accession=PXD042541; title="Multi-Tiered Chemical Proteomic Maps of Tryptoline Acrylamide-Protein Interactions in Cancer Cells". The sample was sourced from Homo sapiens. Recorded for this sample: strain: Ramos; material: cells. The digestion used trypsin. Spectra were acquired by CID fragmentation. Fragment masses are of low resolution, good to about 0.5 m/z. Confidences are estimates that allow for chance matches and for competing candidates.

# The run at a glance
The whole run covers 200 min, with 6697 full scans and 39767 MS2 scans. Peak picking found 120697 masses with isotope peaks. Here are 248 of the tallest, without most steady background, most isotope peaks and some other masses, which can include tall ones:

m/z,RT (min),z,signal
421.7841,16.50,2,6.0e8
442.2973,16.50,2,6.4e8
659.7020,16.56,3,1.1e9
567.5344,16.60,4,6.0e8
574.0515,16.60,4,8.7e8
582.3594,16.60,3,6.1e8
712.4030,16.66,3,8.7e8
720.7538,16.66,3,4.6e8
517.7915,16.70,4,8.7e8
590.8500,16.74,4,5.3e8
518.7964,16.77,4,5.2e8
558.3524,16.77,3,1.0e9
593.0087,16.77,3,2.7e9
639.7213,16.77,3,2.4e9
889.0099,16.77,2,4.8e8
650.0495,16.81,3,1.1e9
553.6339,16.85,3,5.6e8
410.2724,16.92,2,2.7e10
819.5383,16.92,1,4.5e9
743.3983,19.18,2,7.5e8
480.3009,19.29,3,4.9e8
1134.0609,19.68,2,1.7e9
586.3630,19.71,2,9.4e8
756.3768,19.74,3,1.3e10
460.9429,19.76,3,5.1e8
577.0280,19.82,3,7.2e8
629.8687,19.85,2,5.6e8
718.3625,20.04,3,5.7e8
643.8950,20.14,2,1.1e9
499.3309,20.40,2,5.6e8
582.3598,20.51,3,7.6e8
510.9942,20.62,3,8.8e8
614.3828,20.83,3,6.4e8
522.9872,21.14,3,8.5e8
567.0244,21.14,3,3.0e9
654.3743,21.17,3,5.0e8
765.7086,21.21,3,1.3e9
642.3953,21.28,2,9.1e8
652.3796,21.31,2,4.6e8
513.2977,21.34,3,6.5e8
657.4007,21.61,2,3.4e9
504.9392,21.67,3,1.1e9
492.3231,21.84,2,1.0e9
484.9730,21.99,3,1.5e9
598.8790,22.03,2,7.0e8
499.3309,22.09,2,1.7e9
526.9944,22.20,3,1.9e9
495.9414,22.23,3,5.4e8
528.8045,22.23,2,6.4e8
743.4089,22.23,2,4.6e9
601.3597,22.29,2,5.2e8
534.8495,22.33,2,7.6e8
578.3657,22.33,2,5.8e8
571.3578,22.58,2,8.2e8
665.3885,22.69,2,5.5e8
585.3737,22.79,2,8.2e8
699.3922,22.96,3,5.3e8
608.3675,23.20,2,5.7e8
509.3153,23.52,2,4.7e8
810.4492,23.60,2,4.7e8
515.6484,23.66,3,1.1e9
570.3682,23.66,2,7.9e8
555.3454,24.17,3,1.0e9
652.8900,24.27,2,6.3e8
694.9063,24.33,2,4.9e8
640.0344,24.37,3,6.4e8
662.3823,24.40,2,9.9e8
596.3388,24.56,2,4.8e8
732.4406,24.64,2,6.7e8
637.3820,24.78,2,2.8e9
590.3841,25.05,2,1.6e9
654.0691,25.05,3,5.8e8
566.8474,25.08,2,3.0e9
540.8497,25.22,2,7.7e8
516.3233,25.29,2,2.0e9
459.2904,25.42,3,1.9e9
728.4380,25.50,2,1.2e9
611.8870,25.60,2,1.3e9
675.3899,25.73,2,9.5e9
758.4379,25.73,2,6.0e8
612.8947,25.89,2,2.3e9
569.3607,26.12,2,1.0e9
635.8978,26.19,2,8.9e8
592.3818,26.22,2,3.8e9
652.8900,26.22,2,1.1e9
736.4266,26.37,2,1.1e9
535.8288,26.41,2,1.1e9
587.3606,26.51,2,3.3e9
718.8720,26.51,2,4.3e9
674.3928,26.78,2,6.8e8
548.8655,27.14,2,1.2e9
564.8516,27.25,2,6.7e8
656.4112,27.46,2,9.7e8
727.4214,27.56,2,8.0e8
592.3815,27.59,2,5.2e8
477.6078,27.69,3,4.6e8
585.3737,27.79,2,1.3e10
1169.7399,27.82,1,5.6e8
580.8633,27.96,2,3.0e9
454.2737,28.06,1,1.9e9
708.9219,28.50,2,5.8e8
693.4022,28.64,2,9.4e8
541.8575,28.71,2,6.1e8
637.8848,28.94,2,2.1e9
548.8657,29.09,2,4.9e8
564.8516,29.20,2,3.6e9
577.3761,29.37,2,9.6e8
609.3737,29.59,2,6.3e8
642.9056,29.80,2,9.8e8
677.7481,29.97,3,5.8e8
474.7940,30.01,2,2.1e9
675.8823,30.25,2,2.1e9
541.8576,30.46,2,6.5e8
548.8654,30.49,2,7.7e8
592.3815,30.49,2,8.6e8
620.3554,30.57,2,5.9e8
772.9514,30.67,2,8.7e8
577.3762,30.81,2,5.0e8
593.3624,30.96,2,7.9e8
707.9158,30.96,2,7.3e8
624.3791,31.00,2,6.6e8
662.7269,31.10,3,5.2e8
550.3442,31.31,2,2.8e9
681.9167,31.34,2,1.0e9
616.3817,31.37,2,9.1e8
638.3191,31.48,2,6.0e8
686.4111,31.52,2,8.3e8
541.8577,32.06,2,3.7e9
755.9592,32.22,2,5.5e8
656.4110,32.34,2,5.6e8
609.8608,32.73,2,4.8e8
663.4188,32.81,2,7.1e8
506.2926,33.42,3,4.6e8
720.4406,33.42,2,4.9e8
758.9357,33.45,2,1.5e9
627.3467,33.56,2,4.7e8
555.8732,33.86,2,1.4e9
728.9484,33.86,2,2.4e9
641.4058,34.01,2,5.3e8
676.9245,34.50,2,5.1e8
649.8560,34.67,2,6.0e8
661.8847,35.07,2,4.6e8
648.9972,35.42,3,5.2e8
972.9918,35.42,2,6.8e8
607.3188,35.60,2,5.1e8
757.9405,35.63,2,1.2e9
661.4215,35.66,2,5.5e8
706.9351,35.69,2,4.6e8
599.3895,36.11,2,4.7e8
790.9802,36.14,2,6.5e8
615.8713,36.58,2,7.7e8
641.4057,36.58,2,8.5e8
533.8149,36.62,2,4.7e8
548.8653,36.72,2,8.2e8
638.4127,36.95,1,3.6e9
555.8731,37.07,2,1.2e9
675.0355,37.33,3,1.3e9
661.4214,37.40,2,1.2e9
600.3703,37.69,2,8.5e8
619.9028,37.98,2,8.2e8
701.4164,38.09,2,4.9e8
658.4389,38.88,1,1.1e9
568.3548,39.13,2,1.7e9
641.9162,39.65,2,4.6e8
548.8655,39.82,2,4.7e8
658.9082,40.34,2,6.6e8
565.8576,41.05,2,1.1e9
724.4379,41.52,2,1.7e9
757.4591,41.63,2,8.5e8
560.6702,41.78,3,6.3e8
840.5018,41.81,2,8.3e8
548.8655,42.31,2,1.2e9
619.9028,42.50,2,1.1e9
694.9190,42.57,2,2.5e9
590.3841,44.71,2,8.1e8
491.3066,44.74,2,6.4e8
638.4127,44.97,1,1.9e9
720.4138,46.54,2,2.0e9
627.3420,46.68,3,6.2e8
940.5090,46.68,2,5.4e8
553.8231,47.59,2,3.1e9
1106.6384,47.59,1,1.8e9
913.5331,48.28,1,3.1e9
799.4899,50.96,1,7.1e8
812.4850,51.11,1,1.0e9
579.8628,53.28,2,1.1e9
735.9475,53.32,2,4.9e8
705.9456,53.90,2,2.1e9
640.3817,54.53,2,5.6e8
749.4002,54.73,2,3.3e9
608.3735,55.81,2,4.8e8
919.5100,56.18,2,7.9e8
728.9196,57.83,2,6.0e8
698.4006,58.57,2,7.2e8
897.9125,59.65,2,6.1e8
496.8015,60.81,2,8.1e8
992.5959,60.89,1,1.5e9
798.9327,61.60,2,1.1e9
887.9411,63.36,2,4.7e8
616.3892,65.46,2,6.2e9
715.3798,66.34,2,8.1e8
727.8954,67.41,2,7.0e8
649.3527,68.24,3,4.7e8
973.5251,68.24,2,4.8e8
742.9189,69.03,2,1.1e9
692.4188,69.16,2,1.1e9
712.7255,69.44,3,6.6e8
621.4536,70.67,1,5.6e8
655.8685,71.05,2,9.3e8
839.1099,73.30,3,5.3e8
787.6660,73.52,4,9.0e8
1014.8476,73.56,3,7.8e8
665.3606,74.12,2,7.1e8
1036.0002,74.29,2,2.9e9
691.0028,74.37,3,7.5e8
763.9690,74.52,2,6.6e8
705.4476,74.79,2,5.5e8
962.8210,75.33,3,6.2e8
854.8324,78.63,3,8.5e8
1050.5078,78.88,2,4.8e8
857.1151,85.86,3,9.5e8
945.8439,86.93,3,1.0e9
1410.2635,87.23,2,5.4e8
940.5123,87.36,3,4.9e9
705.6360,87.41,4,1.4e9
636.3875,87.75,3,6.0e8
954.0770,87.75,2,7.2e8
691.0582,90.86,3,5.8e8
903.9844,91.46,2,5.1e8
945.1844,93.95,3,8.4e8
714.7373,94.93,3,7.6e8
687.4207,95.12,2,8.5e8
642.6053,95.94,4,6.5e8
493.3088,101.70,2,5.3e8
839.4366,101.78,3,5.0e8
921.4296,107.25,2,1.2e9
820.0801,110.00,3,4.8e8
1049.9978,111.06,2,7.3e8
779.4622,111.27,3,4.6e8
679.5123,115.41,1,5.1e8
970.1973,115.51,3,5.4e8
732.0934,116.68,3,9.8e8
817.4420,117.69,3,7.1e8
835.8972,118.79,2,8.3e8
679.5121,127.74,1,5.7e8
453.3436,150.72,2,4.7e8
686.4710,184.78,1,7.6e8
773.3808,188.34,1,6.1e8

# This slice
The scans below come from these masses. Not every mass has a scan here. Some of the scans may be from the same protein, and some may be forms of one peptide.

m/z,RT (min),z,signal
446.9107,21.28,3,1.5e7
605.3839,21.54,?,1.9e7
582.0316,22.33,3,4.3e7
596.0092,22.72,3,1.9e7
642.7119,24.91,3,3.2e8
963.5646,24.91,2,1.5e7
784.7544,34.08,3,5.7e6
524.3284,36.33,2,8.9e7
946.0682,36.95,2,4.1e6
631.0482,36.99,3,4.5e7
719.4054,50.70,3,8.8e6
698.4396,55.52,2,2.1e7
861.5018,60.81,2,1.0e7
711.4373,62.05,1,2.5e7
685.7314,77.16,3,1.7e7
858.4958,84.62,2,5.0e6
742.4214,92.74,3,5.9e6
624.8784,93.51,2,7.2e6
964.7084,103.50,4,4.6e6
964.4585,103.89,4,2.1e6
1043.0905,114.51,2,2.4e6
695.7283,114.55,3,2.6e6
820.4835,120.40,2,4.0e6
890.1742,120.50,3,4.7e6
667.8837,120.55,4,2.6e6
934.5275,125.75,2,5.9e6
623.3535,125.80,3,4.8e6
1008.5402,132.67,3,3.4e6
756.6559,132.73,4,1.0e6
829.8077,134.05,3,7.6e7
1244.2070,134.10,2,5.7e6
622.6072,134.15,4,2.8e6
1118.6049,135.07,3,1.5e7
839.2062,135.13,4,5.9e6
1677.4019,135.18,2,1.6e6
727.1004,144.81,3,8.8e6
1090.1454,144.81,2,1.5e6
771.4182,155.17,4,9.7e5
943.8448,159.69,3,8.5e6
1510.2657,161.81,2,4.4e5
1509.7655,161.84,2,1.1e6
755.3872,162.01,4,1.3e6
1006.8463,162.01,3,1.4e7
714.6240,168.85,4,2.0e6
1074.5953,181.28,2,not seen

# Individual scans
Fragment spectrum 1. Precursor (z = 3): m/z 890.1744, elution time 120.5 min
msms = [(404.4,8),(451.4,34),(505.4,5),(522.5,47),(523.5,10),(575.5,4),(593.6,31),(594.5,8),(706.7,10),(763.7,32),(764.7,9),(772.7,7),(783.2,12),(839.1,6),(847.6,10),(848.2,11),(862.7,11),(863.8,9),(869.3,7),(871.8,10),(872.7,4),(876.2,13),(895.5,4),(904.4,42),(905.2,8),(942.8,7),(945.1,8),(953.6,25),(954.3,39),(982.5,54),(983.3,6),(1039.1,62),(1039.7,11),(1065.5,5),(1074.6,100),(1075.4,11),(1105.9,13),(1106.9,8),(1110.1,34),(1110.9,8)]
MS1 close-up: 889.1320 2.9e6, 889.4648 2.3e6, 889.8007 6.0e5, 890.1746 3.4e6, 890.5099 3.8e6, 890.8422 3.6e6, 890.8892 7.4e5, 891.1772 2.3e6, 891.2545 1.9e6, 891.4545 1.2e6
Call: (tmtpro)-VTPAVVAYSENEEIVGLAAK(tmtpro)
Posterior probability: 99%
Also possible: -
From: Heat shock 70 kDa protein 14 (HSPA14, Q0VDF9)
Peak assignments: 1074.6 = b18(2+); 1039.1 = b17(2+); 982.5 = b16(2+); 522.5 = y2; 904.4 = b14(2+); 451.4 = y1; 763.7 = y5; 593.6 = y3; 953.6 = b15(2+); 1105.9 = b8; 783.2 = b12(2+); 862.7 = y6; 847.6 = b13(2+); 523.5 = y2 iso1; 706.7 = y4; 871.8 = b6; 764.7 = y5 iso1; 1106.9 = b8 iso1; 404.4 = b1; 594.5 = y3 iso1; 772.7 = b5; 942.8 = b7; 1065.5 = b18-18(2+); 575.5 = y3-18; 872.7 = b6 iso1

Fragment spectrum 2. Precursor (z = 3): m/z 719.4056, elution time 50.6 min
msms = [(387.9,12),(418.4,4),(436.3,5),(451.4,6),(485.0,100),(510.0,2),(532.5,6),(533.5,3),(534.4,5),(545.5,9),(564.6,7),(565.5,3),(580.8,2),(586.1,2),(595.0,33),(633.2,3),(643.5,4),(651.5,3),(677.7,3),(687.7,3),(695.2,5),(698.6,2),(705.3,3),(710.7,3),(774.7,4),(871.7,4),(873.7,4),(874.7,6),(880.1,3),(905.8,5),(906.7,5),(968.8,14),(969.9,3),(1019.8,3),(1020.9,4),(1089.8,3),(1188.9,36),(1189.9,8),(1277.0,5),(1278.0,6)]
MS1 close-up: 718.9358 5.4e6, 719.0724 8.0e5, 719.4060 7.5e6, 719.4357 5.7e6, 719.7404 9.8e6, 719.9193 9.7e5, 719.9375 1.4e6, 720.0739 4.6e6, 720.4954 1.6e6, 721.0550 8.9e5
Call: (tmtpro)-HSQN(deam)GFIVPPPPEK(tmtpro)
Posterior probability: 90%
Also possible: (tmtpro)-HSQ(deam)NGFIVPPPPEK(tmtpro) (5%)
Localization is not certain.
From: Sorting nexin-1 (SNX1, Q13596)
Peak assignments, taking the likeliest candidate: 485.0 = y6(2+); 1188.9 = b8; 595.0 = b8(2+); 968.8 = y6; 387.9 = y4(2+); 545.5 = b7(2+); 1189.9 = b8 iso1; 451.4 = y1; 643.5 = b9(2+); 774.7 = y4; 871.7 = y5; 677.7 = y3; 1089.8 = b7; 969.9 = y6 iso1

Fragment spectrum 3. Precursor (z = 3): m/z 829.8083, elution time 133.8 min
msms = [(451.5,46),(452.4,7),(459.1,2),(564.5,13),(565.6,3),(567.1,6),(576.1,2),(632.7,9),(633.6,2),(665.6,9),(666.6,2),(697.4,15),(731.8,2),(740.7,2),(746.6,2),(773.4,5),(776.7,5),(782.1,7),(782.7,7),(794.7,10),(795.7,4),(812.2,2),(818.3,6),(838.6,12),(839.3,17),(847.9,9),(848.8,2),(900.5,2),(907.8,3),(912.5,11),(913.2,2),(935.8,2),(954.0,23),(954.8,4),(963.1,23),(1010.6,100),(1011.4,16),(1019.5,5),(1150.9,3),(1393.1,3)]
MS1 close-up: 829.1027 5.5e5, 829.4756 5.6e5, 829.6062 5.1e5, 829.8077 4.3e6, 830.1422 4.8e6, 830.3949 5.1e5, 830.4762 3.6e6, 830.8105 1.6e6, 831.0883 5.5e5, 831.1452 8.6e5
Call: (tmtpro)-TVQLTSSELESTLETLK(tmtpro)
Posterior probability: 99%
Also possible: -
From: Leucine-rich PPR motif-containing protein, mitochondrial (LRPPRC, P42704)
Peak assignments: 451.5 = y1; 954.0 = b15-18(2+); 697.4 = b10(2+); 564.5 = y2; 838.6 = b13-18(2+); 912.5 = b14(2+); 794.7 = y4; 632.7 = b9(2+); 847.9 = b13(2+); 665.6 = y3; 452.4 = y1 iso1; 782.1 = b12-18(2+); 567.1 = b8-18(2+); 1019.5 = b16(2+); 776.7 = y4-18; 795.7 = y4 iso1; 907.8 = y5; 1150.9 = b8; 565.6 = y2 iso1; 666.6 = y3 iso1; 576.1 = b8(2+); 740.7 = b11(2+); 812.2 = y12-18(2+); 746.6 = b4

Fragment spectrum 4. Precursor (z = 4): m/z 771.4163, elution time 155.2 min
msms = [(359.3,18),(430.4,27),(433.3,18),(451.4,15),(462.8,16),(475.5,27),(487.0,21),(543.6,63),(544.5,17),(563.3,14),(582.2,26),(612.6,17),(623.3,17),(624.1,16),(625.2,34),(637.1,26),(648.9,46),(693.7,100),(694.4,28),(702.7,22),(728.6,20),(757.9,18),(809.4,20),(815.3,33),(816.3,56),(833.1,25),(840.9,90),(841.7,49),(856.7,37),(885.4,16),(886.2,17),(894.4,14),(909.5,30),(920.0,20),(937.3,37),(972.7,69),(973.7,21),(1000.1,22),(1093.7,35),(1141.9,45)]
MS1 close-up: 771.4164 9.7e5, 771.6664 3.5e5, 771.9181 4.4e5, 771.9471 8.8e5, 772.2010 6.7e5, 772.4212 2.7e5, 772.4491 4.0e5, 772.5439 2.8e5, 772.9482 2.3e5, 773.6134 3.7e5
Call: (tmtpro)-EAPGSLLLC(cam)SAPSAAPEALVDSVIAPSR
Posterior probability: 60%
Also possible: -
From: Alpha-ketoglutarate-dependent dioxygenase alkB homolog 4 (ALKBH4, Q9NXW9), if the peptide is right
Peak assignments: 840.9 = y17(2+); 972.7 = b7; 543.6 = y5; 856.7 = b15-18(2+); 430.4 = y4; 702.7 = b11(2+); 973.7 = b7 iso1; 728.6 = b5-18; 359.3 = y3; 544.5 = y5 iso1

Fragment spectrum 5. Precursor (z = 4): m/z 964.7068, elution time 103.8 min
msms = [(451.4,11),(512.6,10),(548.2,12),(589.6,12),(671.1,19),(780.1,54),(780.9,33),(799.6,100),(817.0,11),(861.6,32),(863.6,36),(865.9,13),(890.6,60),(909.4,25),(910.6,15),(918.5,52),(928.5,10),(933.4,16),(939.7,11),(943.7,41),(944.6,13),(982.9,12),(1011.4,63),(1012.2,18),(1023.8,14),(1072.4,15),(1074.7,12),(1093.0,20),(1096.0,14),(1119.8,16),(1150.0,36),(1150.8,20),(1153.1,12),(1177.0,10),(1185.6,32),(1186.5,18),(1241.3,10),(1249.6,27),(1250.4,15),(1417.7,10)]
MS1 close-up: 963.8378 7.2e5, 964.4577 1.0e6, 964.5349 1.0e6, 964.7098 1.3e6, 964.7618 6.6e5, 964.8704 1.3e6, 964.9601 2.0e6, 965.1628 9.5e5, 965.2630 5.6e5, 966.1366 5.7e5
Call: (tmtpro)-ITEDFIATYQANYGFSN(deam)DGASSSTANVEDVHAR
Posterior probability: 35%
Also possible: -
From: 17S U2 SnRNP complex component HTATSF1 (HTATSF1, O43719), if the peptide is right
Peak assignments: 799.6 = y16-18(2+); 1011.4 = y20(2+); 1150.0 = y22(2+); 1185.6 = y23(2+); 1249.6 = y24(2+); 909.4 = y18(2+); 1093.0 = y21(2+); 910.6 = b5; 865.9 = y17(2+); 982.9 = y19(2+) or y28(3+)

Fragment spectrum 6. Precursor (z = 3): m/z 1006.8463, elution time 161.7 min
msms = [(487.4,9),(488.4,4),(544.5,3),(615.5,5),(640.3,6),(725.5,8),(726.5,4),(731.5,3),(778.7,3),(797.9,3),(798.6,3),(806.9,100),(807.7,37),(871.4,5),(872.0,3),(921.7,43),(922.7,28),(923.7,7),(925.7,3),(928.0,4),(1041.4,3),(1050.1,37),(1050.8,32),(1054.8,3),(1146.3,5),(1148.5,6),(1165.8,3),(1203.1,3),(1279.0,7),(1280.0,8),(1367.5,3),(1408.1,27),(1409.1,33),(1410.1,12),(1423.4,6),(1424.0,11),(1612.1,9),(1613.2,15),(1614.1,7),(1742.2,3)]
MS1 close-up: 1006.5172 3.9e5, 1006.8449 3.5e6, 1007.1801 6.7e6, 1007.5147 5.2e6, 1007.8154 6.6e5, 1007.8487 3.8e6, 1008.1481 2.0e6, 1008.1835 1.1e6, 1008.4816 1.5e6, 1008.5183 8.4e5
Call: (tmtpro)-YAGEPVPFIEPPESFEFYAQQLR
Posterior probability: 90%
Also possible: -
From: Leucine-rich PPR motif-containing protein, mitochondrial (LRPPRC, P42704)
Peak assignments: 921.7 = b6; 922.7 = b6 iso1; 1408.1 = b10; 1612.1 = y13; 725.5 = b4; 1279.0 = b9; 871.4 = y14(2+); 615.5 = y5; 726.5 = b4 iso1; 1165.8 = b8; 544.5 = y4; 778.7 = y6; 1054.8 = y8; 925.7 = y7

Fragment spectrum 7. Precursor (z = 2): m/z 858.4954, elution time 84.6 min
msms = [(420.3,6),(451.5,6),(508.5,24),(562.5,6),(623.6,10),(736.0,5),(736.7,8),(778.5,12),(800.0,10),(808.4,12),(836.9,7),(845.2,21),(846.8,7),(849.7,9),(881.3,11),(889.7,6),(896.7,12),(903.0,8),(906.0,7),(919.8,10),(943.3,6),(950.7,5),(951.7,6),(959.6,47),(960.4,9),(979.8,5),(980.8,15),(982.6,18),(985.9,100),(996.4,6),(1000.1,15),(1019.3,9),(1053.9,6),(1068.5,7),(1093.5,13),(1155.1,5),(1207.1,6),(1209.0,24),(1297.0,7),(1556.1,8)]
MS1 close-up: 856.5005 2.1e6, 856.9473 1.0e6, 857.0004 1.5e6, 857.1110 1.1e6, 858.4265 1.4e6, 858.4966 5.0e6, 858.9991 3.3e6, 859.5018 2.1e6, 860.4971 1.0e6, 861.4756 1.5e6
Call: (tmtpro)-DAATGFLLDGK(tmtpro)
Posterior probability: 99%
Also possible: -
From: Serine/threonine-protein kinase 11-interacting protein (STK11IP, Q8N1F8)
Peak assignments: 508.5 = y2; 1209.0 = b9 or y9-17; 980.8 = b7; 623.6 = y3; 736.7 = y4; 1297.0 = y10; 1053.9 = y7; 562.5 = b3; 451.5 = y1; 420.3 = b1; 979.8 = y6-17; 1155.1 = y8

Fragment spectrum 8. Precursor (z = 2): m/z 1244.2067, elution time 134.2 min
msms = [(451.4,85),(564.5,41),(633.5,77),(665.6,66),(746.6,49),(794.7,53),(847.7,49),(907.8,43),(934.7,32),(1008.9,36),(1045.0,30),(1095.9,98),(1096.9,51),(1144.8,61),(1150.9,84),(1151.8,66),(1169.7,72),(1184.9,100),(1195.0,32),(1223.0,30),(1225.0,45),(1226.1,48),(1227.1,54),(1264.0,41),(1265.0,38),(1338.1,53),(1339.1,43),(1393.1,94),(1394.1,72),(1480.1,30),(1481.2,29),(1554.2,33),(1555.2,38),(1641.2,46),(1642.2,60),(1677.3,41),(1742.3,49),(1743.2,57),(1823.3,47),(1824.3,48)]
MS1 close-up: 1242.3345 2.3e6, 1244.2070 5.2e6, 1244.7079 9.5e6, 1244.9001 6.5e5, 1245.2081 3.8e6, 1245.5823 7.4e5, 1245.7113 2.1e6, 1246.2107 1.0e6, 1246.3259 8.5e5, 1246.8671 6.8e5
Same neutral mass as scan 3, at another charge and at about the same time. Recurring here: that scan's b4, b8, y1, y2, y3, y4 and y5.
Call: (tmtpro)-TVQLTSSELESTLETLK(tmtpro)
Posterior probability: 99%
Also possible: -
From: Leucine-rich PPR motif-containing protein, mitochondrial (LRPPRC, P42704)
Peak assignments: 1095.9 = y7; 1393.1 = b10; 451.4 = y1; 1150.9 = b8; 633.5 = b3; 1394.1 = b10 iso1; 665.6 = y3; 1151.8 = b8 iso1; 1743.2 = y13 iso1; 794.7 = y4; 1338.1 = y9; 1096.9 = y7 iso1; 847.7 = b5; 746.6 = b4; 1742.3 = y13; 1824.3 = b14 iso1; 1823.3 = b14; 1641.2 = y12; 1225.0 = y8; 907.8 = y5; 1339.1 = y9 iso1; 1264.0 = b9; 564.5 = y2; 1555.2 = y11 iso1; 1265.0 = b9 iso1; 1008.9 = y6; 1554.2 = y11; 934.7 = b6; 1480.1 = b11; 1481.2 = b11 iso1

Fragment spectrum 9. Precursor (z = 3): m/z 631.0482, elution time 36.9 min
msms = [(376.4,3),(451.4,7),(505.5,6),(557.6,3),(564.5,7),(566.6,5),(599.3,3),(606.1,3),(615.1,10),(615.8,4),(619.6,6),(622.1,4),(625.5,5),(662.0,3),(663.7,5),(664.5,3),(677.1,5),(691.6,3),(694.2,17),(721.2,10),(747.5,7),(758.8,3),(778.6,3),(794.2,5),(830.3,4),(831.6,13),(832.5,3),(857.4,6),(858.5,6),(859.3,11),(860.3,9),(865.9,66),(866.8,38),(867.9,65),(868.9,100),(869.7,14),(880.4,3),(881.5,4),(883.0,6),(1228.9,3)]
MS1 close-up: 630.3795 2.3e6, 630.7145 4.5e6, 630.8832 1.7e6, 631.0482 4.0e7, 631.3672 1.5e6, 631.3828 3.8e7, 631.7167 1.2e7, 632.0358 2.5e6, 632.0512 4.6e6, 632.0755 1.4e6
Call: (tmtpro)-AENQPIRDVLK(tmtpro)
Posterior probability: 99%
Also possible: -
From: Leucine-rich PPR motif-containing protein, mitochondrial (LRPPRC, P42704)
Peak assignments: 694.2 = y9(2+); 615.1 = b8(2+); 721.2 = b10(2+); 747.5 = b4; 451.4 = y1; 564.5 = y2; 505.5 = b2; 663.7 = y3; 376.4 = b1; 758.8 = y10(2+); 557.6 = b7(2+); 778.6 = y4; 1228.9 = b8

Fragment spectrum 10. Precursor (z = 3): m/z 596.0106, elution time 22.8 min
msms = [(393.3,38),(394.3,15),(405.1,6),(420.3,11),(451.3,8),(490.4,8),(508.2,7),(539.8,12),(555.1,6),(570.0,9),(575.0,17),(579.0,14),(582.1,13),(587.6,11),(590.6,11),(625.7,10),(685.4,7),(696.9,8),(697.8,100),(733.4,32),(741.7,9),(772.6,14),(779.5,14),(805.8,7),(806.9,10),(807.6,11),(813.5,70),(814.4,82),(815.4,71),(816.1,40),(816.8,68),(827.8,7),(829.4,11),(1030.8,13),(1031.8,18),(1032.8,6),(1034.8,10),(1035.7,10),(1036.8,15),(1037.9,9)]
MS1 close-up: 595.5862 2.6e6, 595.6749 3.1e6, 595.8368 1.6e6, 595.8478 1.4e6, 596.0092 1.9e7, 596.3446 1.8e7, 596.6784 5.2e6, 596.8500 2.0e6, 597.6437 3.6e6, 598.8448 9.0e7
Call: (tmtpro)-AK(tmtpro)GNVEADAFR
Posterior probability: 95%
Also possible: -
From: F-box only protein 22 (FBXO22, Q8NEZ5)
Peak assignments: 697.8 = b8(2+); 393.3 = y3; 733.4 = b9(2+); 539.8 = b5(2+); 807.6 = y7; 806.9 = b10(2+); 508.2 = y4; 405.1 = b2(2+)

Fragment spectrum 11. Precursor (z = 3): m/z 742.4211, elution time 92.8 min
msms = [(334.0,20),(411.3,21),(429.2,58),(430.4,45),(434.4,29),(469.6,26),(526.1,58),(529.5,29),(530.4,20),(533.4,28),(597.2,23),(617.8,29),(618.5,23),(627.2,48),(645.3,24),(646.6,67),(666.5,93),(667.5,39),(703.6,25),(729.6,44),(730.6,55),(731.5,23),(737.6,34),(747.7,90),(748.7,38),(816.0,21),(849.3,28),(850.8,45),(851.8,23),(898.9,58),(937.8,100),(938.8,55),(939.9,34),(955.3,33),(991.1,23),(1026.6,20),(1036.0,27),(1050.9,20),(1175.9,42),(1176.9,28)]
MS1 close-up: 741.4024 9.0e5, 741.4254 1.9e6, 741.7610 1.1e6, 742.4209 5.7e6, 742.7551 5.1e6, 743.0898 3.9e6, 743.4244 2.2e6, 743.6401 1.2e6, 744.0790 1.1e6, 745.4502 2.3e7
Call: (tmtpro)-EVLTPESDISIAHVLAAR
Posterior probability: 99%
Also possible: -
From: Protein FAM98C (FAM98C, Q17RN3)
Peak assignments: 937.8 = y9; 666.5 = y6; 747.7 = b4; 646.6 = b3; 898.9 = b14(2+); 526.1 = y10(2+); 938.8 = y9 iso1; 627.2 = y12(2+); 850.8 = y8; 430.4 = y4; 729.6 = b4-18; 1175.9 = b8; 667.5 = y6 iso1; 748.7 = b4 iso1; 737.6 = y7; 955.3 = b15(2+); 434.4 = b1; 529.5 = y5; 849.3 = b13(2+); 533.4 = b2; 1176.9 = b8 iso1; 469.6 = y9(2+); 645.3 = b9(2+); 851.8 = y8 iso1; 1050.9 = y10; 334.0 = y6(2+)

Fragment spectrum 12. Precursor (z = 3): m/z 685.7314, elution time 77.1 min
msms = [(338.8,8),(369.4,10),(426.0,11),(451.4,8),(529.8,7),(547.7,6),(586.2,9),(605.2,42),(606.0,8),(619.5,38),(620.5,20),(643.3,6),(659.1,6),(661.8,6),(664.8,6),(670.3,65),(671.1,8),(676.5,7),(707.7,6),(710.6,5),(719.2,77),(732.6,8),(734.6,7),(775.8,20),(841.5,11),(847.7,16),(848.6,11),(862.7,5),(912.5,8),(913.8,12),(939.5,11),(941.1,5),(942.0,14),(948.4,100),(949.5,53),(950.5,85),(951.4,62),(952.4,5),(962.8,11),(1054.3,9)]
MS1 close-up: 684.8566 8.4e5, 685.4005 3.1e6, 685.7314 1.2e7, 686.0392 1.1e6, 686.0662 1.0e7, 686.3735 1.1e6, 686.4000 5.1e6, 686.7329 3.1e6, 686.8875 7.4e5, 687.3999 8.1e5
Call: (tmtpro)-K(tmtpro)INEDIDLMISR
Posterior probability: 99%
Also possible: -
From: Myocyte-specific enhancer factor 2C (MEF2C, Q06413)
Peak assignments: 719.2 = b7(2+); 605.2 = b5(2+); 619.5 = y5; 620.5 = y5 iso1; 775.8 = b8(2+); 847.7 = y7; 848.6 = y7 iso1; 962.8 = y8; 426.0 = b2(2+); 369.4 = b1(2+); 734.6 = y6; 547.7 = b4(2+); 661.8 = b6(2+); 941.1 = b11(2+)

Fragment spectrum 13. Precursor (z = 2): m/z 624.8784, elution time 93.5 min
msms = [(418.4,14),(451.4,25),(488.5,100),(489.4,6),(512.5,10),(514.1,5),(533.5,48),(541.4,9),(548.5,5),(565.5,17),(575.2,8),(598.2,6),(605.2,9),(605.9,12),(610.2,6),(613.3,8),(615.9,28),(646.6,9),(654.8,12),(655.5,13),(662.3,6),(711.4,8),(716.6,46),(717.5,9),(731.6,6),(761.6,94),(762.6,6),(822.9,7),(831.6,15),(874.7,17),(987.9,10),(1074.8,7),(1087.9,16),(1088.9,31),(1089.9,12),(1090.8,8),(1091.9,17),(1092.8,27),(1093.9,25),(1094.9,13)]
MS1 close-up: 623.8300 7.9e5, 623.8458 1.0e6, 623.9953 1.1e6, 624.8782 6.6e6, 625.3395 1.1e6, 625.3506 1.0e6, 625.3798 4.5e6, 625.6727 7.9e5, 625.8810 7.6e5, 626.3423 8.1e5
Call: (tmtpro)-IDLDLLSR
Posterior probability: 99%
Also possible: -
From: AF4/FMR2 family member 2 (AFF2, P51816)
Peak assignments: 488.5 = y4; 761.6 = b4; 533.5 = b2; 716.6 = y6; 615.9 = parent-18(2+); 874.7 = b5; 831.6 = y7; 418.4 = b1; 987.9 = b6; 717.5 = y6 iso1; 646.6 = b3; 1074.8 = b7; 762.6 = b4 iso1; 489.4 = y4 iso1

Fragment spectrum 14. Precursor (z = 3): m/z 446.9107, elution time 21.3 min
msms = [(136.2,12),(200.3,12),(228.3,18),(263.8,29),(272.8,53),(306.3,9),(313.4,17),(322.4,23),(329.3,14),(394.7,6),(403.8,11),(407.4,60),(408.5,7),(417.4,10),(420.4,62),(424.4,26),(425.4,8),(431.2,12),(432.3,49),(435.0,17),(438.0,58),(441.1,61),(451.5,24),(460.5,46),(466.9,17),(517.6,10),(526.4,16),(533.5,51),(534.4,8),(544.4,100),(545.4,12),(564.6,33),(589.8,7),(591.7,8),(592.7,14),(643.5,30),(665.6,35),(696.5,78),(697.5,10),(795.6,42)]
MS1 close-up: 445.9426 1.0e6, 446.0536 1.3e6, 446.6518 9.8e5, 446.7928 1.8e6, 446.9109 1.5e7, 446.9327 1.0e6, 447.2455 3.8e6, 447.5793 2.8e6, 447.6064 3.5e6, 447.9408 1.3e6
Call: (tmtpro)-DLYVHTMR
Posterior probability: 99%
Also possible: -
From: Integrator complex subunit 8 (INTS8, Q75QN2)
Peak assignments: 544.4 = y4; 696.5 = b3; 420.4 = b1; 441.1 = parent-18(3+); 407.4 = y3; 272.8 = y4(2+); 533.5 = b2; 460.5 = y7(2+); 795.6 = b4; 643.5 = y5; 263.8 = y4-18(2+) or y6-18(3+); 451.5 = y7-18(2+); 322.4 = y5(2+); 466.9 = b5(2+); 313.4 = y5-18(2+); 526.4 = y4-18; 545.4 = y4 iso1; 136.2 = Y immonium; 403.8 = y6(2+); 517.6 = b6(2+); 697.5 = b3 iso1; 306.3 = y2; 534.4 = b2 iso1; 408.5 = y3 iso1

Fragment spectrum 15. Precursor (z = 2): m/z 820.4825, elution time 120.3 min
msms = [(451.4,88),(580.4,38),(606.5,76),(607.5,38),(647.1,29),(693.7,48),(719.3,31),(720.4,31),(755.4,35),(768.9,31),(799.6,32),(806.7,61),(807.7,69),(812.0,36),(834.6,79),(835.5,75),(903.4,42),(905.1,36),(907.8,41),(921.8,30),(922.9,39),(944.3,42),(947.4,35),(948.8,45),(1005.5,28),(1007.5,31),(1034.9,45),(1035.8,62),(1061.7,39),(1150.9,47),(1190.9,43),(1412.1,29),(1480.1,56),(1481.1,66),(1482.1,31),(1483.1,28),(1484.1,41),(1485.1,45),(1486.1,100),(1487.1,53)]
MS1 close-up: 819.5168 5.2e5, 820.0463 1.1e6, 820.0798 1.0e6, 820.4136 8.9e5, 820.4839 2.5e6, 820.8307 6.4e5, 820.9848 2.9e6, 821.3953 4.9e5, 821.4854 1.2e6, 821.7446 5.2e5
Call: (tmtpro)-WDLDILEK(tmtpro)
Posterior probability: 99%
Also possible: -
From: Integrator complex subunit 8 (INTS8, Q75QN2)
Peak assignments: 451.4 = y1; 834.6 = b4; 606.5 = b2; 806.7 = y4; 693.7 = y3; 1034.9 = y6; 580.4 = y2; 607.5 = b2 iso1; 719.3 = b3; 921.8 = y5

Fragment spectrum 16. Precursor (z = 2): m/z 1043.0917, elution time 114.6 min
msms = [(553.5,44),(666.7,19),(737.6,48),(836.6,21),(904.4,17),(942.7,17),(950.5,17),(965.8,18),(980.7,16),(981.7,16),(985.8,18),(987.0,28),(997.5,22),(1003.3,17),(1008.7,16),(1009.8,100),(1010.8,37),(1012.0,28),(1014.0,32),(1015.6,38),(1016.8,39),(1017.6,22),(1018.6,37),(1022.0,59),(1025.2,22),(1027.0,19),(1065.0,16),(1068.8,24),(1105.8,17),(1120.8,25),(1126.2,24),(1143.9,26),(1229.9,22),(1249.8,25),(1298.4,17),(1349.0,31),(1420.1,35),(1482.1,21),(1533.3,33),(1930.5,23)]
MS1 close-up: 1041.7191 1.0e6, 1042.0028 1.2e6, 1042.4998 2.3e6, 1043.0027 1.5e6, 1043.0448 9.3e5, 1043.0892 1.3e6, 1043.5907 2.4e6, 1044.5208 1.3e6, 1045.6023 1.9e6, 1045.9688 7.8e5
Call: (tmtpro)-SVLC(cam)QEVEVAIPLPAR
Posterior probability: 90%
Also possible: -
From: Alpha-ketoglutarate-dependent dioxygenase alkB homolog 4 (ALKBH4, Q9NXW9)
Peak assignments: 737.6 = y7; 553.5 = y5; 1420.1 = b10; 1533.3 = b11; 1349.0 = b9; 1249.8 = b8; 1120.8 = b7; 836.6 = y8; 1482.1 = y13; 666.7 = y6; 965.8 = y9; 1065.0 = y10

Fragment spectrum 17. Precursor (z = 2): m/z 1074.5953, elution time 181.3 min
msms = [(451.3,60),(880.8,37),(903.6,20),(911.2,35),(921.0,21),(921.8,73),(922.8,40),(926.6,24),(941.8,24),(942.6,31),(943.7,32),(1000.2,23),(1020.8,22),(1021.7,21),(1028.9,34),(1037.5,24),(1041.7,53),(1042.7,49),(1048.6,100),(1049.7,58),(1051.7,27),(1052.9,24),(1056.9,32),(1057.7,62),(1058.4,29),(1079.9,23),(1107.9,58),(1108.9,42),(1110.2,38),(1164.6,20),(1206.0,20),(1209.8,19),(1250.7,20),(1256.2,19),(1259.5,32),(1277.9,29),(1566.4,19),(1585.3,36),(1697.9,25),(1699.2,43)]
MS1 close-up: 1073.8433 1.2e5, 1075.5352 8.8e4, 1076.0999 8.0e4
Call: (ac)-MEAVLNELVSVEDLLK(tmtpro)
Posterior probability: 90%
Also possible: -
From: Mitochondrial fission 1 protein (FIS1, Q9Y3D6)
Peak assignments: 921.8 = y5; 451.3 = y1; 1107.9 = y7; 1041.7 = b9; 1108.9 = y7 iso1; 922.8 = y5 iso1; 942.6 = b8; 1697.9 = b15; 1020.8 = y6; 903.6 = y5-18; 1209.8 = b11-18

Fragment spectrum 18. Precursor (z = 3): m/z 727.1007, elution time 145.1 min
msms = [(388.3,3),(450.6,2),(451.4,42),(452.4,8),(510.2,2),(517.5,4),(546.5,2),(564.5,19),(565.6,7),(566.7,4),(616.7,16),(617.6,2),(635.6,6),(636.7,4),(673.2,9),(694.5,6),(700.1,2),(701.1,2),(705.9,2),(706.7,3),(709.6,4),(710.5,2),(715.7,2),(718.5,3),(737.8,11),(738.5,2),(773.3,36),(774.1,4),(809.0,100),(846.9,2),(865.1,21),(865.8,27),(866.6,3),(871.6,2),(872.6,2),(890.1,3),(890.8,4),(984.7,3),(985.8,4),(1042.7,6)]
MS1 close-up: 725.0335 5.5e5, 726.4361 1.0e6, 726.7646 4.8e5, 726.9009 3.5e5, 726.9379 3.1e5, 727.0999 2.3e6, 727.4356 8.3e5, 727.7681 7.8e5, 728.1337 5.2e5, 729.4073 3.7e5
Call: (tmtpro)-EQAADSILVLEAALK(tmtpro)
Posterior probability: 90%
Also possible: -
From: Integrator complex subunit 8 (INTS8, Q75QN2)
Peak assignments: 451.4 = y1; 773.3 = b12(2+); 564.5 = y2; 616.7 = b9(2+); 737.8 = b11(2+); 673.2 = b10(2+); 452.4 = y1 iso1; 565.6 = y2 iso1; 635.6 = y3; 706.7 = y4; 546.5 = y2-18

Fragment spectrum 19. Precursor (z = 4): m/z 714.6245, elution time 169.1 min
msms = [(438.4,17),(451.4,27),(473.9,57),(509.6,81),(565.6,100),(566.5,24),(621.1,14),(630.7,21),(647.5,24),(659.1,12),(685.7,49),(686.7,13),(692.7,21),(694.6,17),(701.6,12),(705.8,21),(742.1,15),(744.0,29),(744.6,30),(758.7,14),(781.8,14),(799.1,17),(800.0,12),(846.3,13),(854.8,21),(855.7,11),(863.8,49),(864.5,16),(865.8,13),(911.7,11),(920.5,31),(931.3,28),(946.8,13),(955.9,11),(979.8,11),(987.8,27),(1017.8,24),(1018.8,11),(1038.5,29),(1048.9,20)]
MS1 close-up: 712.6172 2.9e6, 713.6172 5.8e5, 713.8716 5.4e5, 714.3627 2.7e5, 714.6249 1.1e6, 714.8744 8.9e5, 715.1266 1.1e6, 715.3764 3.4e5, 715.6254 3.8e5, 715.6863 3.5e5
Call: (tmtpro)-NNNIDAAIENIENMLTSENK(tmtpro)
Posterior probability: 99%
Also possible: -
From: Leucine-rich PPR motif-containing protein, mitochondrial (LRPPRC, P42704)
Peak assignments: 565.6 = y2; 509.6 = b7(2+); 473.9 = b6(2+); 685.7 = y9(2+); 863.8 = y12(2+); 744.0 = b11(2+); 931.3 = b14(2+); 987.8 = b15(2+); 451.4 = y1; 566.5 = y2 iso1; 647.5 = b3; 1017.8 = b7; 1048.9 = y16(2+); 694.6 = y3; 799.1 = y11(2+); 742.1 = y10(2+); 621.1 = y8(2+); 865.8 = b13(2+); 946.8 = b6 or y14-18(2+); 955.9 = y14(2+); 1018.8 = b7 iso1

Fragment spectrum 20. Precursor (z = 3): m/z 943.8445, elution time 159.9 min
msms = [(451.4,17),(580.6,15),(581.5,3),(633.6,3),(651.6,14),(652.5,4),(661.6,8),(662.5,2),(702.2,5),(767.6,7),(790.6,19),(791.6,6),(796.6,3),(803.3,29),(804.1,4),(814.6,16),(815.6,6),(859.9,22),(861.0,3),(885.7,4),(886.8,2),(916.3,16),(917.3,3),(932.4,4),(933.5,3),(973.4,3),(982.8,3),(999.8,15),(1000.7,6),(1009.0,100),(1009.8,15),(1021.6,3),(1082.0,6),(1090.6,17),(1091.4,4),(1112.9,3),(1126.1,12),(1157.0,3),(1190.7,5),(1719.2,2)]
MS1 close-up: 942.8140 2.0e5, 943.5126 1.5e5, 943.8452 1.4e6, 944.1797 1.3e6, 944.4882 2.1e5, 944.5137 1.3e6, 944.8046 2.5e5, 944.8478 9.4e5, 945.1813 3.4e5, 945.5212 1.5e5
Call: (tmtpro)-DAGIEPGPDTYLALLNAYAEK(tmtpro)
Posterior probability: 99%
Also possible: -
From: Leucine-rich PPR motif-containing protein, mitochondrial (LRPPRC, P42704)
Peak assignments: 1009.0 = b17(2+); 803.3 = b13(2+); 859.9 = b14(2+); 790.6 = b5; 451.4 = y1; 916.3 = b15(2+); 814.6 = y4; 999.8 = y6 or b17-18(2+); 580.6 = y2; 651.6 = y3; 1126.1 = b19(2+); 661.6 = b4; 767.6 = b12(2+); 815.6 = y4 iso1; 791.6 = b5 iso1; 702.2 = b11-18(2+); 885.7 = y5; 652.5 = y3 iso1; 1112.9 = y7; 796.6 = y4-18; 973.4 = b16(2+); 581.5 = y2 iso1; 662.5 = b4 iso1; 886.8 = y5 iso1

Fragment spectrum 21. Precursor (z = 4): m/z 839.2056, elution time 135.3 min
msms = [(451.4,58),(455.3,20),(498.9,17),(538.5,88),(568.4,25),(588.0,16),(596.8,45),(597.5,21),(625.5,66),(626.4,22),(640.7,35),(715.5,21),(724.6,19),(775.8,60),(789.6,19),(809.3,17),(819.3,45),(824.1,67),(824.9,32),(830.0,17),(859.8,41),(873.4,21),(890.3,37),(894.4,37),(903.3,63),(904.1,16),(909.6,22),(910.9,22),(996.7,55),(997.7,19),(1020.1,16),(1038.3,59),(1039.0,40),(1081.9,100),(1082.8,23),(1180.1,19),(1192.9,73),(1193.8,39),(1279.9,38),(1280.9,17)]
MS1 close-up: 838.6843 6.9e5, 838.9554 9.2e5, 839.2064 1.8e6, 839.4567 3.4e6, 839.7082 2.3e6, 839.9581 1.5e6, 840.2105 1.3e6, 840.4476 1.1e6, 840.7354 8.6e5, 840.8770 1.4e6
Call: (tmtpro)-VSTTTDSPVSPAQAASPFIPLDELSSK(tmtpro)
Posterior probability: 90%
Also possible: -
From: PPP2R1A-PPP2R2A-interacting phosphatase regulator 1 (PABIR1, Q96E09)
Peak assignments: 1081.9 = y18(2+) or b19(2+); 538.5 = y2; 1192.9 = y8 or b9; 824.1 = b14(2+); 625.5 = y3; 903.3 = b16(2+); 775.8 = y11(2+); 1038.3 = y17(2+); 451.4 = y1; 996.7 = b7; 819.3 = y12(2+); 859.8 = b15(2+); 1279.9 = b10; 894.4 = b16-18(2+); 890.3 = y14(2+); 909.6 = b6; 626.4 = y3 iso1; 724.6 = b12(2+); 997.7 = b7 iso1; 1180.1 = y20(2+)

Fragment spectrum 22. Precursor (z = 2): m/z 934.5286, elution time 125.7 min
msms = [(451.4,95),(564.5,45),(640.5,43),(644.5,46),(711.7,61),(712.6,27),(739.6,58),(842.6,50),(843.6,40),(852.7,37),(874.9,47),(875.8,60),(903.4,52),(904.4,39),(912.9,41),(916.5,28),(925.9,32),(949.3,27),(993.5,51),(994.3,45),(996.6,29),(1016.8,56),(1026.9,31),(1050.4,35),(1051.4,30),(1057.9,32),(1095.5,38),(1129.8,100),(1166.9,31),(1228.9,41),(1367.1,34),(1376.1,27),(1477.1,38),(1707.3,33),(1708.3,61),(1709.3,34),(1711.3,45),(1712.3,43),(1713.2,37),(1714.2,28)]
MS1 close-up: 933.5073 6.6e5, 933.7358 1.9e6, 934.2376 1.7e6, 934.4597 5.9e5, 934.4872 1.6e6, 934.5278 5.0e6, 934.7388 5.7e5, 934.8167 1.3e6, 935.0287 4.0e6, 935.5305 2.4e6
Call: (tmtpro)-STFVLSNLAEVVER
Posterior probability: 99%
Also possible: -
From: F-box only protein 22 (FBXO22, Q8NEZ5)
Peak assignments: 1129.8 = y10; 739.6 = b4; 1016.8 = y9; 640.5 = b3; 1228.9 = y11; 1477.1 = y13; 852.7 = b5; 1367.1 = b10; 925.9 = parent-18(2+); 1166.9 = b8; 1376.1 = y12

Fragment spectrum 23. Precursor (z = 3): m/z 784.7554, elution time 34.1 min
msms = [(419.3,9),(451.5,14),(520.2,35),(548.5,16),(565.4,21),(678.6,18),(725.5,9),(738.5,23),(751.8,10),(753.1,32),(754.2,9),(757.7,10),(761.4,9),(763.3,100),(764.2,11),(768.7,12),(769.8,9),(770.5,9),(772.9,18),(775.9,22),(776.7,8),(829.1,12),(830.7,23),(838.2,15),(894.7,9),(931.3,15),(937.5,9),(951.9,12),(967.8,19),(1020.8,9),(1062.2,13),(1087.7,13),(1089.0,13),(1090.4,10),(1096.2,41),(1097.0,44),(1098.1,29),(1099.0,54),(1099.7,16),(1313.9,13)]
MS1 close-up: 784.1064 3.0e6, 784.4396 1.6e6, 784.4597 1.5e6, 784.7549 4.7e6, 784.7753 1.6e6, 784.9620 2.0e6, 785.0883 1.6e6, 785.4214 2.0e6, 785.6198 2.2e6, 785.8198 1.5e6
Call: (tmtpro)-NPEEYQGTLNSHLNK(tmtpro)
Posterior probability: 90%
Also possible: -
From: Inhibitor of Bruton tyrosine kinase (IBTK, Q9P2D0)
Peak assignments: 565.4 = y2; 967.8 = y14(2+); 678.6 = y3; 548.5 = y2-17; 838.2 = b12(2+); 451.5 = y1; 829.1 = b12-18(2+); 951.9 = b14(2+); 894.7 = b13(2+); 419.3 = b1; 937.5 = b5

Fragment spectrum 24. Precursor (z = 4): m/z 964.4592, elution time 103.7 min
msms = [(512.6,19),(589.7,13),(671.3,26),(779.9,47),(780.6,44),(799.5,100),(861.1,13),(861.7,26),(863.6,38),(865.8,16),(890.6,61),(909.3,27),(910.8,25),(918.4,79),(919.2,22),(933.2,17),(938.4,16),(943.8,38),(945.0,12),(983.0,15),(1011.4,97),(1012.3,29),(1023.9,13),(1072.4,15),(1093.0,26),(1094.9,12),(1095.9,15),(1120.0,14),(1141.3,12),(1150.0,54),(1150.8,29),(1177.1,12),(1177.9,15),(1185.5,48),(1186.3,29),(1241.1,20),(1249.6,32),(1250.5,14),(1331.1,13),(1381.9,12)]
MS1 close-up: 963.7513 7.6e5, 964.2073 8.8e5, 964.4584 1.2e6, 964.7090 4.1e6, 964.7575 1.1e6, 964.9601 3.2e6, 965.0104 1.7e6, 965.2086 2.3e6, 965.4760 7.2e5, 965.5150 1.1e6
Call: (tmtpro)-ITEDFIATYQANYGFSNDGASSSTANVEDVHAR
Posterior probability: 90%
Also possible: -
From: 17S U2 SnRNP complex component HTATSF1 (HTATSF1, O43719)
Peak assignments: 799.5 = y16-18(2+); 1011.4 = y20(2+); 1150.0 = y22(2+); 909.3 = y18(2+); 865.8 = y17(2+); 1177.9 = b18(2+); 1331.1 = y25(2+)

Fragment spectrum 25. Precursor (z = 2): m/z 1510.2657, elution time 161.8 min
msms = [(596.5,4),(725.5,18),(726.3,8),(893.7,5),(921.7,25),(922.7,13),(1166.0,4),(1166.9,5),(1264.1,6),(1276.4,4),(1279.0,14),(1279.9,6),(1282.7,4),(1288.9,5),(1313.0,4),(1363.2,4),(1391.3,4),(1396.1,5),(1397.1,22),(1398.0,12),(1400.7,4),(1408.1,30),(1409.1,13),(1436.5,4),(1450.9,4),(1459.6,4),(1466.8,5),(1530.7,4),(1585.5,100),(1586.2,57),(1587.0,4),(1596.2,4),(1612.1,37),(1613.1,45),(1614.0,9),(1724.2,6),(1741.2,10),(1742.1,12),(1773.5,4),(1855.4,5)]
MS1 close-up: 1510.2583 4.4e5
Call: (tmtpro)-YAGEPVPFIEPPESFEFYAQQLR as its M+1 isotope
Posterior probability: 90%
Also possible: -
From: Leucine-rich PPR motif-containing protein, mitochondrial (LRPPRC, P42704)
Peak assignments: 1613.1 = y13 iso1; 1612.1 = y13; 1408.1 = b10; 921.7 = b6; 725.5 = b4; 1279.0 = b9; 1409.1 = b10 iso1; 922.7 = b6 iso1; 1742.1 = y14 iso1; 1741.2 = y14; 726.3 = b4 iso1; 1279.9 = b9 iso1; 1724.2 = y14-17; 893.7 = a6; 1288.9 = y10; 596.5 = b3; 1276.4 = y22(2+); 1166.0 = b8

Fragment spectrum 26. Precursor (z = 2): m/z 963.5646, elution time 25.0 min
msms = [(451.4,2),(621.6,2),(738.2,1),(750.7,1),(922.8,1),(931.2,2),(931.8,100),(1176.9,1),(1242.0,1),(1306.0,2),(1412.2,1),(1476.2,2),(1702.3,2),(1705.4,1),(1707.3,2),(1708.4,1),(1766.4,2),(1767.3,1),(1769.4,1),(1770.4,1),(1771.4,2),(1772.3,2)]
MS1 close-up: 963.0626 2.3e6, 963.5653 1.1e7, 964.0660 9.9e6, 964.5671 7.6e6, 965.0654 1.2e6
Call: (tmtpro)-M(ox)YK(tmtpro)EEGLK(tmtpro)
Posterior probability: 90%
Also possible: -
From: Solute carrier family 25 member 3 (SLC25A3, Q00325)
Peak assignments: 621.6 = y3; 1176.9 = b4

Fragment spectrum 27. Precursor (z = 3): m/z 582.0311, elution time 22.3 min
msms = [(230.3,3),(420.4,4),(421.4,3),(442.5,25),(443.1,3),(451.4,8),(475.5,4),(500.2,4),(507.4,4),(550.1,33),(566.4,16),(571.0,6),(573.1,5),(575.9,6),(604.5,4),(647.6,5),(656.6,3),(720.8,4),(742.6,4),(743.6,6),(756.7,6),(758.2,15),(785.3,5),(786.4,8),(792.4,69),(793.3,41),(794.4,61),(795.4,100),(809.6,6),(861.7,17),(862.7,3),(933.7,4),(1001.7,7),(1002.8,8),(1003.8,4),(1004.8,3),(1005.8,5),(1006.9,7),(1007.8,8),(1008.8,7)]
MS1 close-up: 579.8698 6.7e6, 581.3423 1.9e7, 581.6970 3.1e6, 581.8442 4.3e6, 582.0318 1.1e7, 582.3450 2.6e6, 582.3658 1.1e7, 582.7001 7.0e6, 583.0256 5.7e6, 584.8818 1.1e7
Call: (tmtpro)-GLEAADK(tmtpro)K(tmtpro)
Posterior probability: 90%
Also possible: -
From: 17S U2 SnRNP complex component HTATSF1 (HTATSF1, O43719)
Peak assignments: 442.5 = y2(2+); 861.7 = b6; 451.4 = y1; 571.0 = y5(2+); 647.6 = b7(2+); 475.5 = b2; 604.5 = b3; 862.7 = b6 iso1

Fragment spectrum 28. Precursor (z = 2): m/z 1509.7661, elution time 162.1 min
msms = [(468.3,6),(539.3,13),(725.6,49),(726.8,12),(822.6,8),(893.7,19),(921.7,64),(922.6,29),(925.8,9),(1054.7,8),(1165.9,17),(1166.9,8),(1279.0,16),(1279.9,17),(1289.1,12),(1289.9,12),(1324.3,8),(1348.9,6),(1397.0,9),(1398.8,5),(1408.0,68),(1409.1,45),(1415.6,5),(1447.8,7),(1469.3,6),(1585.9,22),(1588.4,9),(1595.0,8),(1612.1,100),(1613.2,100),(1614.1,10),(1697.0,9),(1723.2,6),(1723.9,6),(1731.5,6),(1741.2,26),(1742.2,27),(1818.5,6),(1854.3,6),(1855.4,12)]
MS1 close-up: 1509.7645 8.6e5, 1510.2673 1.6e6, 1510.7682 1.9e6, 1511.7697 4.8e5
The same neutral mass as scan 6, in a different charge state and at about the same time. Shared peaks include that scan's b4, b6, b8, b9, b10, y7, y8 and y13.
Call: (tmtpro)-YAGEPVPFIEPPESFEFYAQQLR
Posterior probability: 99%
Also possible: -
From: Leucine-rich PPR motif-containing protein, mitochondrial (LRPPRC, P42704)
Peak assignments: 1612.1 = y13; 1613.2 = y13 iso1; 1408.0 = b10; 921.7 = b6; 725.6 = b4; 1409.1 = b10 iso1; 922.6 = b6 iso1; 1742.2 = y14 iso1; 1741.2 = y14; 893.7 = a6; 1165.9 = b8; 1279.0 = b9; 539.3 = b2; 726.8 = b4 iso1; 1289.9 = y10 iso1; 1289.1 = y10; 925.8 = y7; 822.6 = b5; 1595.0 = y13-17; 1054.7 = y8; 1166.9 = b8 iso1; 468.3 = b1; 1854.3 = y15; 1723.9 = y14-17; 1723.2 = y14-18

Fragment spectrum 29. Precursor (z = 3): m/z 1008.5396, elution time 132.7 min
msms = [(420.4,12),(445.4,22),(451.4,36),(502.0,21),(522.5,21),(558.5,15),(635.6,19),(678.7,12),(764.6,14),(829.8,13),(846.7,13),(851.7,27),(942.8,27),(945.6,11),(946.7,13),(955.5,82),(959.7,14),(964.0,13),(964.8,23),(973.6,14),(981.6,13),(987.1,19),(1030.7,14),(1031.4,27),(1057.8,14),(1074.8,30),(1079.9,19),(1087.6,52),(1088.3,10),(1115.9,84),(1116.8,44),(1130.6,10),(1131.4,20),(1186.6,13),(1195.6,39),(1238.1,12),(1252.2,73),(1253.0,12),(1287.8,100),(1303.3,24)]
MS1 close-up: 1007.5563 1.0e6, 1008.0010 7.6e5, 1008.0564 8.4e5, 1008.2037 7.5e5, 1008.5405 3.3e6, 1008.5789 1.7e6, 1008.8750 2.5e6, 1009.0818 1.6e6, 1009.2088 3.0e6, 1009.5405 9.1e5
Call: (tmtpro)-N(deam)GQHFIIPQMADSSLDLSELAK(tmtpro)
Posterior probability: 85%
Also possible: (tmtpro)-NGQ(deam)HFIIPQMADSSLDLSELAK(tmtpro) (10%)
Localization is not certain.
From: ARF GTPase-activating protein GIT2 (GIT2, Q14161)
Peak assignments, taking the likeliest candidate: 1115.9 = b7; 955.5 = y15(2+); 1116.8 = b7 iso1; 1195.6 = b19(2+); 451.4 = y1; 851.7 = y5; 964.8 = y6; 445.4 = b5(2+); 502.0 = b6(2+); 522.5 = y2; 1079.9 = y7; 635.6 = y3; 558.5 = b7(2+); 764.6 = y4; 1030.7 = b16(2+); 829.8 = b12(2+); 420.4 = b1; 1130.6 = b18(2+)

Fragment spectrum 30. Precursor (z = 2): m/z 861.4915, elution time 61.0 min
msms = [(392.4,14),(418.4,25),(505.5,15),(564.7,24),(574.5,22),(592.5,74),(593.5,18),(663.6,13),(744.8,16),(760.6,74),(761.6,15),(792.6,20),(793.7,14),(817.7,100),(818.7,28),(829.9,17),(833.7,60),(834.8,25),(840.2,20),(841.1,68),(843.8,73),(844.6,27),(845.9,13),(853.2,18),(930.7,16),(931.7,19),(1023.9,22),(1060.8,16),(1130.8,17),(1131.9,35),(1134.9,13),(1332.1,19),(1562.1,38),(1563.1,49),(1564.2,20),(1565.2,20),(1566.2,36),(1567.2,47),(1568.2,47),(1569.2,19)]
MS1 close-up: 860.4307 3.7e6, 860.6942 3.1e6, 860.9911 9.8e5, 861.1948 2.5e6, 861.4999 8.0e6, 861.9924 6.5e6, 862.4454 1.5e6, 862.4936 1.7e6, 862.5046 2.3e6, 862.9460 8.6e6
Call: (tmtpro)-STVAESVSQQILR
Posterior probability: 99%
Also possible: -
From: Active regulator of SIRT1 (RPS19BP1, Q86WX3)
Peak assignments: 592.5 = b3; 843.8 = y7; 844.6 = y7 iso1; 564.7 = a3; 574.5 = b3-18; 792.6 = b5; 593.5 = b3 iso1; 1130.8 = y10; 930.7 = y8; 744.8 = y6; 392.4 = b1; 663.6 = b4

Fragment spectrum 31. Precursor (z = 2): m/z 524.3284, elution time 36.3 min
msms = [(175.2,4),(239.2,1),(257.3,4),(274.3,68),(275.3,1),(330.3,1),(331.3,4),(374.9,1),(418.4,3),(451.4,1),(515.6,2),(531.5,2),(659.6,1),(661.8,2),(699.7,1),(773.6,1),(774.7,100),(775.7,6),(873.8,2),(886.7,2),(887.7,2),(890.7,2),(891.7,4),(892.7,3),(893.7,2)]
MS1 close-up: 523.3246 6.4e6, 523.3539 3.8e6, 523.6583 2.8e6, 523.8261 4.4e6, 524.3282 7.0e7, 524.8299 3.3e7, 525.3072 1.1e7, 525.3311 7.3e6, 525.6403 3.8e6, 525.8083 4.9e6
Call: (tmtpro)-IELGGVR
Posterior probability: 45%
Also possible: (tmtpro)-ALGIDVR (5%)
More than one peptide fits the precursor and some of the fragments.
From: Dynein axonemal heavy chain 17 (DNAH17, Q9UFH2), if the peptide is right
Peak assignments, taking the likeliest candidate: 774.7 = b5; 274.3 = y2; 775.7 = b5 iso1; 175.2 = y1; 257.3 = y2-17; 331.3 = y3; 418.4 = b1; 515.6 = parent-18(2+)

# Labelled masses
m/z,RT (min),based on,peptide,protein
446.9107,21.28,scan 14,(tmtpro)-DLYVHTMR,INTS8
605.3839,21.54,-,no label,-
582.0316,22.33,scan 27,(tmtpro)-GLEAADK(tmtpro)K(tmtpro),HTATSF1
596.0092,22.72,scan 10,(tmtpro)-AK(tmtpro)GNVEADAFR,FBXO22
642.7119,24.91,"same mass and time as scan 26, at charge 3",(tmtpro)-M(ox)YK(tmtpro)EEGLK(tmtpro),SLC25A3
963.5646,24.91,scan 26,(tmtpro)-M(ox)YK(tmtpro)EEGLK(tmtpro),SLC25A3
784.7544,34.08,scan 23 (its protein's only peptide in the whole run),(tmtpro)-NPEEYQGTLNSHLNK(tmtpro),IBTK (rests on one peptide)
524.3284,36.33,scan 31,(tmtpro)-IELGGVR (only a guess),"DNAH17, if the peptide is right"
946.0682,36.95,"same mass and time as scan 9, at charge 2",(tmtpro)-AENQPIRDVLK(tmtpro),LRPPRC
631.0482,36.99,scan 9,(tmtpro)-AENQPIRDVLK(tmtpro),LRPPRC
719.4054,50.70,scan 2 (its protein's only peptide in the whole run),(tmtpro)-HSQN(deam)GFIVPPPPEK(tmtpro) (site uncertain),SNX1 (rests on one peptide)
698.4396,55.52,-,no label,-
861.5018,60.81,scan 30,(tmtpro)-STVAESVSQQILR,RPS19BP1
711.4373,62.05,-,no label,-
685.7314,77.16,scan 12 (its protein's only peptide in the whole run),(tmtpro)-K(tmtpro)INEDIDLMISR,MEF2C (rests on one peptide)
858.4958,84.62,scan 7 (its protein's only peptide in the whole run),(tmtpro)-DAATGFLLDGK(tmtpro),STK11IP (rests on one peptide)
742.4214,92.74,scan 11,(tmtpro)-EVLTPESDISIAHVLAAR,FAM98C
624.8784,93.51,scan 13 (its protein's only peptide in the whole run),(tmtpro)-IDLDLLSR,AFF2 (rests on one peptide)
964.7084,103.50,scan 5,(tmtpro)-ITEDFIATYQANYGFSN(deam)DGASSSTANVEDVHAR (only a guess),"HTATSF1, if the peptide is right"
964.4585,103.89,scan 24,(tmtpro)-ITEDFIATYQANYGFSNDGASSSTANVEDVHAR,HTATSF1
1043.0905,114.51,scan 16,(tmtpro)-SVLC(cam)QEVEVAIPLPAR,ALKBH4
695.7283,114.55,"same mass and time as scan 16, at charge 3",(tmtpro)-SVLC(cam)QEVEVAIPLPAR,ALKBH4
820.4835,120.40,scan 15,(tmtpro)-WDLDILEK(tmtpro),INTS8
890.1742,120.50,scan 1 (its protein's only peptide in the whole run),(tmtpro)-VTPAVVAYSENEEIVGLAAK(tmtpro),HSPA14 (rests on one peptide)
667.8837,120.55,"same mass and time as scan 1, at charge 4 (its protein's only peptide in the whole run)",(tmtpro)-VTPAVVAYSENEEIVGLAAK(tmtpro),HSPA14 (rests on one peptide)
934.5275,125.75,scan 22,(tmtpro)-STFVLSNLAEVVER,FBXO22
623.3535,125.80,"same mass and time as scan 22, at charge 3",(tmtpro)-STFVLSNLAEVVER,FBXO22
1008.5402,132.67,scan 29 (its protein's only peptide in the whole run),(tmtpro)-N(deam)GQHFIIPQMADSSLDLSELAK(tmtpro) (site uncertain),GIT2 (rests on one peptide)
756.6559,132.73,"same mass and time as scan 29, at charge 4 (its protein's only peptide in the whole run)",(tmtpro)-N(deam)GQHFIIPQMADSSLDLSELAK(tmtpro) (site uncertain),GIT2 (rests on one peptide)
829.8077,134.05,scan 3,(tmtpro)-TVQLTSSELESTLETLK(tmtpro),LRPPRC
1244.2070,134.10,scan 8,(tmtpro)-TVQLTSSELESTLETLK(tmtpro),LRPPRC
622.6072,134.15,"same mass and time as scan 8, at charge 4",(tmtpro)-TVQLTSSELESTLETLK(tmtpro),LRPPRC
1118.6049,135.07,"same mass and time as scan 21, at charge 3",(tmtpro)-VSTTTDSPVSPAQAASPFIPLDELSSK(tmtpro),PABIR1
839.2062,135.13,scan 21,(tmtpro)-VSTTTDSPVSPAQAASPFIPLDELSSK(tmtpro),PABIR1
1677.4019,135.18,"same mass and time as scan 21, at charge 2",(tmtpro)-VSTTTDSPVSPAQAASPFIPLDELSSK(tmtpro),PABIR1
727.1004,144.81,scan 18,(tmtpro)-EQAADSILVLEAALK(tmtpro),INTS8
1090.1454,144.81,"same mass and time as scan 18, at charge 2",(tmtpro)-EQAADSILVLEAALK(tmtpro),INTS8
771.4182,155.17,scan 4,(tmtpro)-EAPGSLLLC(cam)SAPSAAPEALVDSVIAPSR (uncertain),"ALKBH4, if the peptide is right"
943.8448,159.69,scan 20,(tmtpro)-DAGIEPGPDTYLALLNAYAEK(tmtpro),LRPPRC
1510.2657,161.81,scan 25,(tmtpro)-YAGEPVPFIEPPESFEFYAQQLR as its M+1 isotope,LRPPRC
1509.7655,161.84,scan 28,(tmtpro)-YAGEPVPFIEPPESFEFYAQQLR,LRPPRC
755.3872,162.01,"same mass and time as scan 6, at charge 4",(tmtpro)-YAGEPVPFIEPPESFEFYAQQLR,LRPPRC
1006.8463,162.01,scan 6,(tmtpro)-YAGEPVPFIEPPESFEFYAQQLR,LRPPRC
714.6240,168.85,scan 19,(tmtpro)-NNNIDAAIENIENMLTSENK(tmtpro),LRPPRC
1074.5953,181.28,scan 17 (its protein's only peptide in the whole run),(ac)-MEAVLNELVSVEDLLK(tmtpro),FIS1 (rests on one peptide)

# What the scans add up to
- Scans 3, 6, 8, 9, 19, 20, 25 and 28: 5 peptides of Leucine-rich PPR motif-containing protein, mitochondrial (LRPPRC, P42704). These scans cover residues 260-280, 656-683, 1190-1209 and 1365-1387 of its 1394 residues.
- Scans 10 and 22: 2 peptides of F-box only protein 22 (FBXO22, Q8NEZ5). These scans cover residues 19-32 and 336-346 of its 403 residues.
- Scans 14, 15 and 18: 3 peptides of Integrator complex subunit 8 (INTS8, Q75QN2). These scans cover residues 94-101, 193-207 and 211-218 of its 995 residues.
- Scans 24 and 27: 2 peptides of 17S U2 SnRNP complex component HTATSF1 (HTATSF1, O43719). These scans cover residues 63-95 and 655-662 of its 755 residues. Scan 5 may belong here too.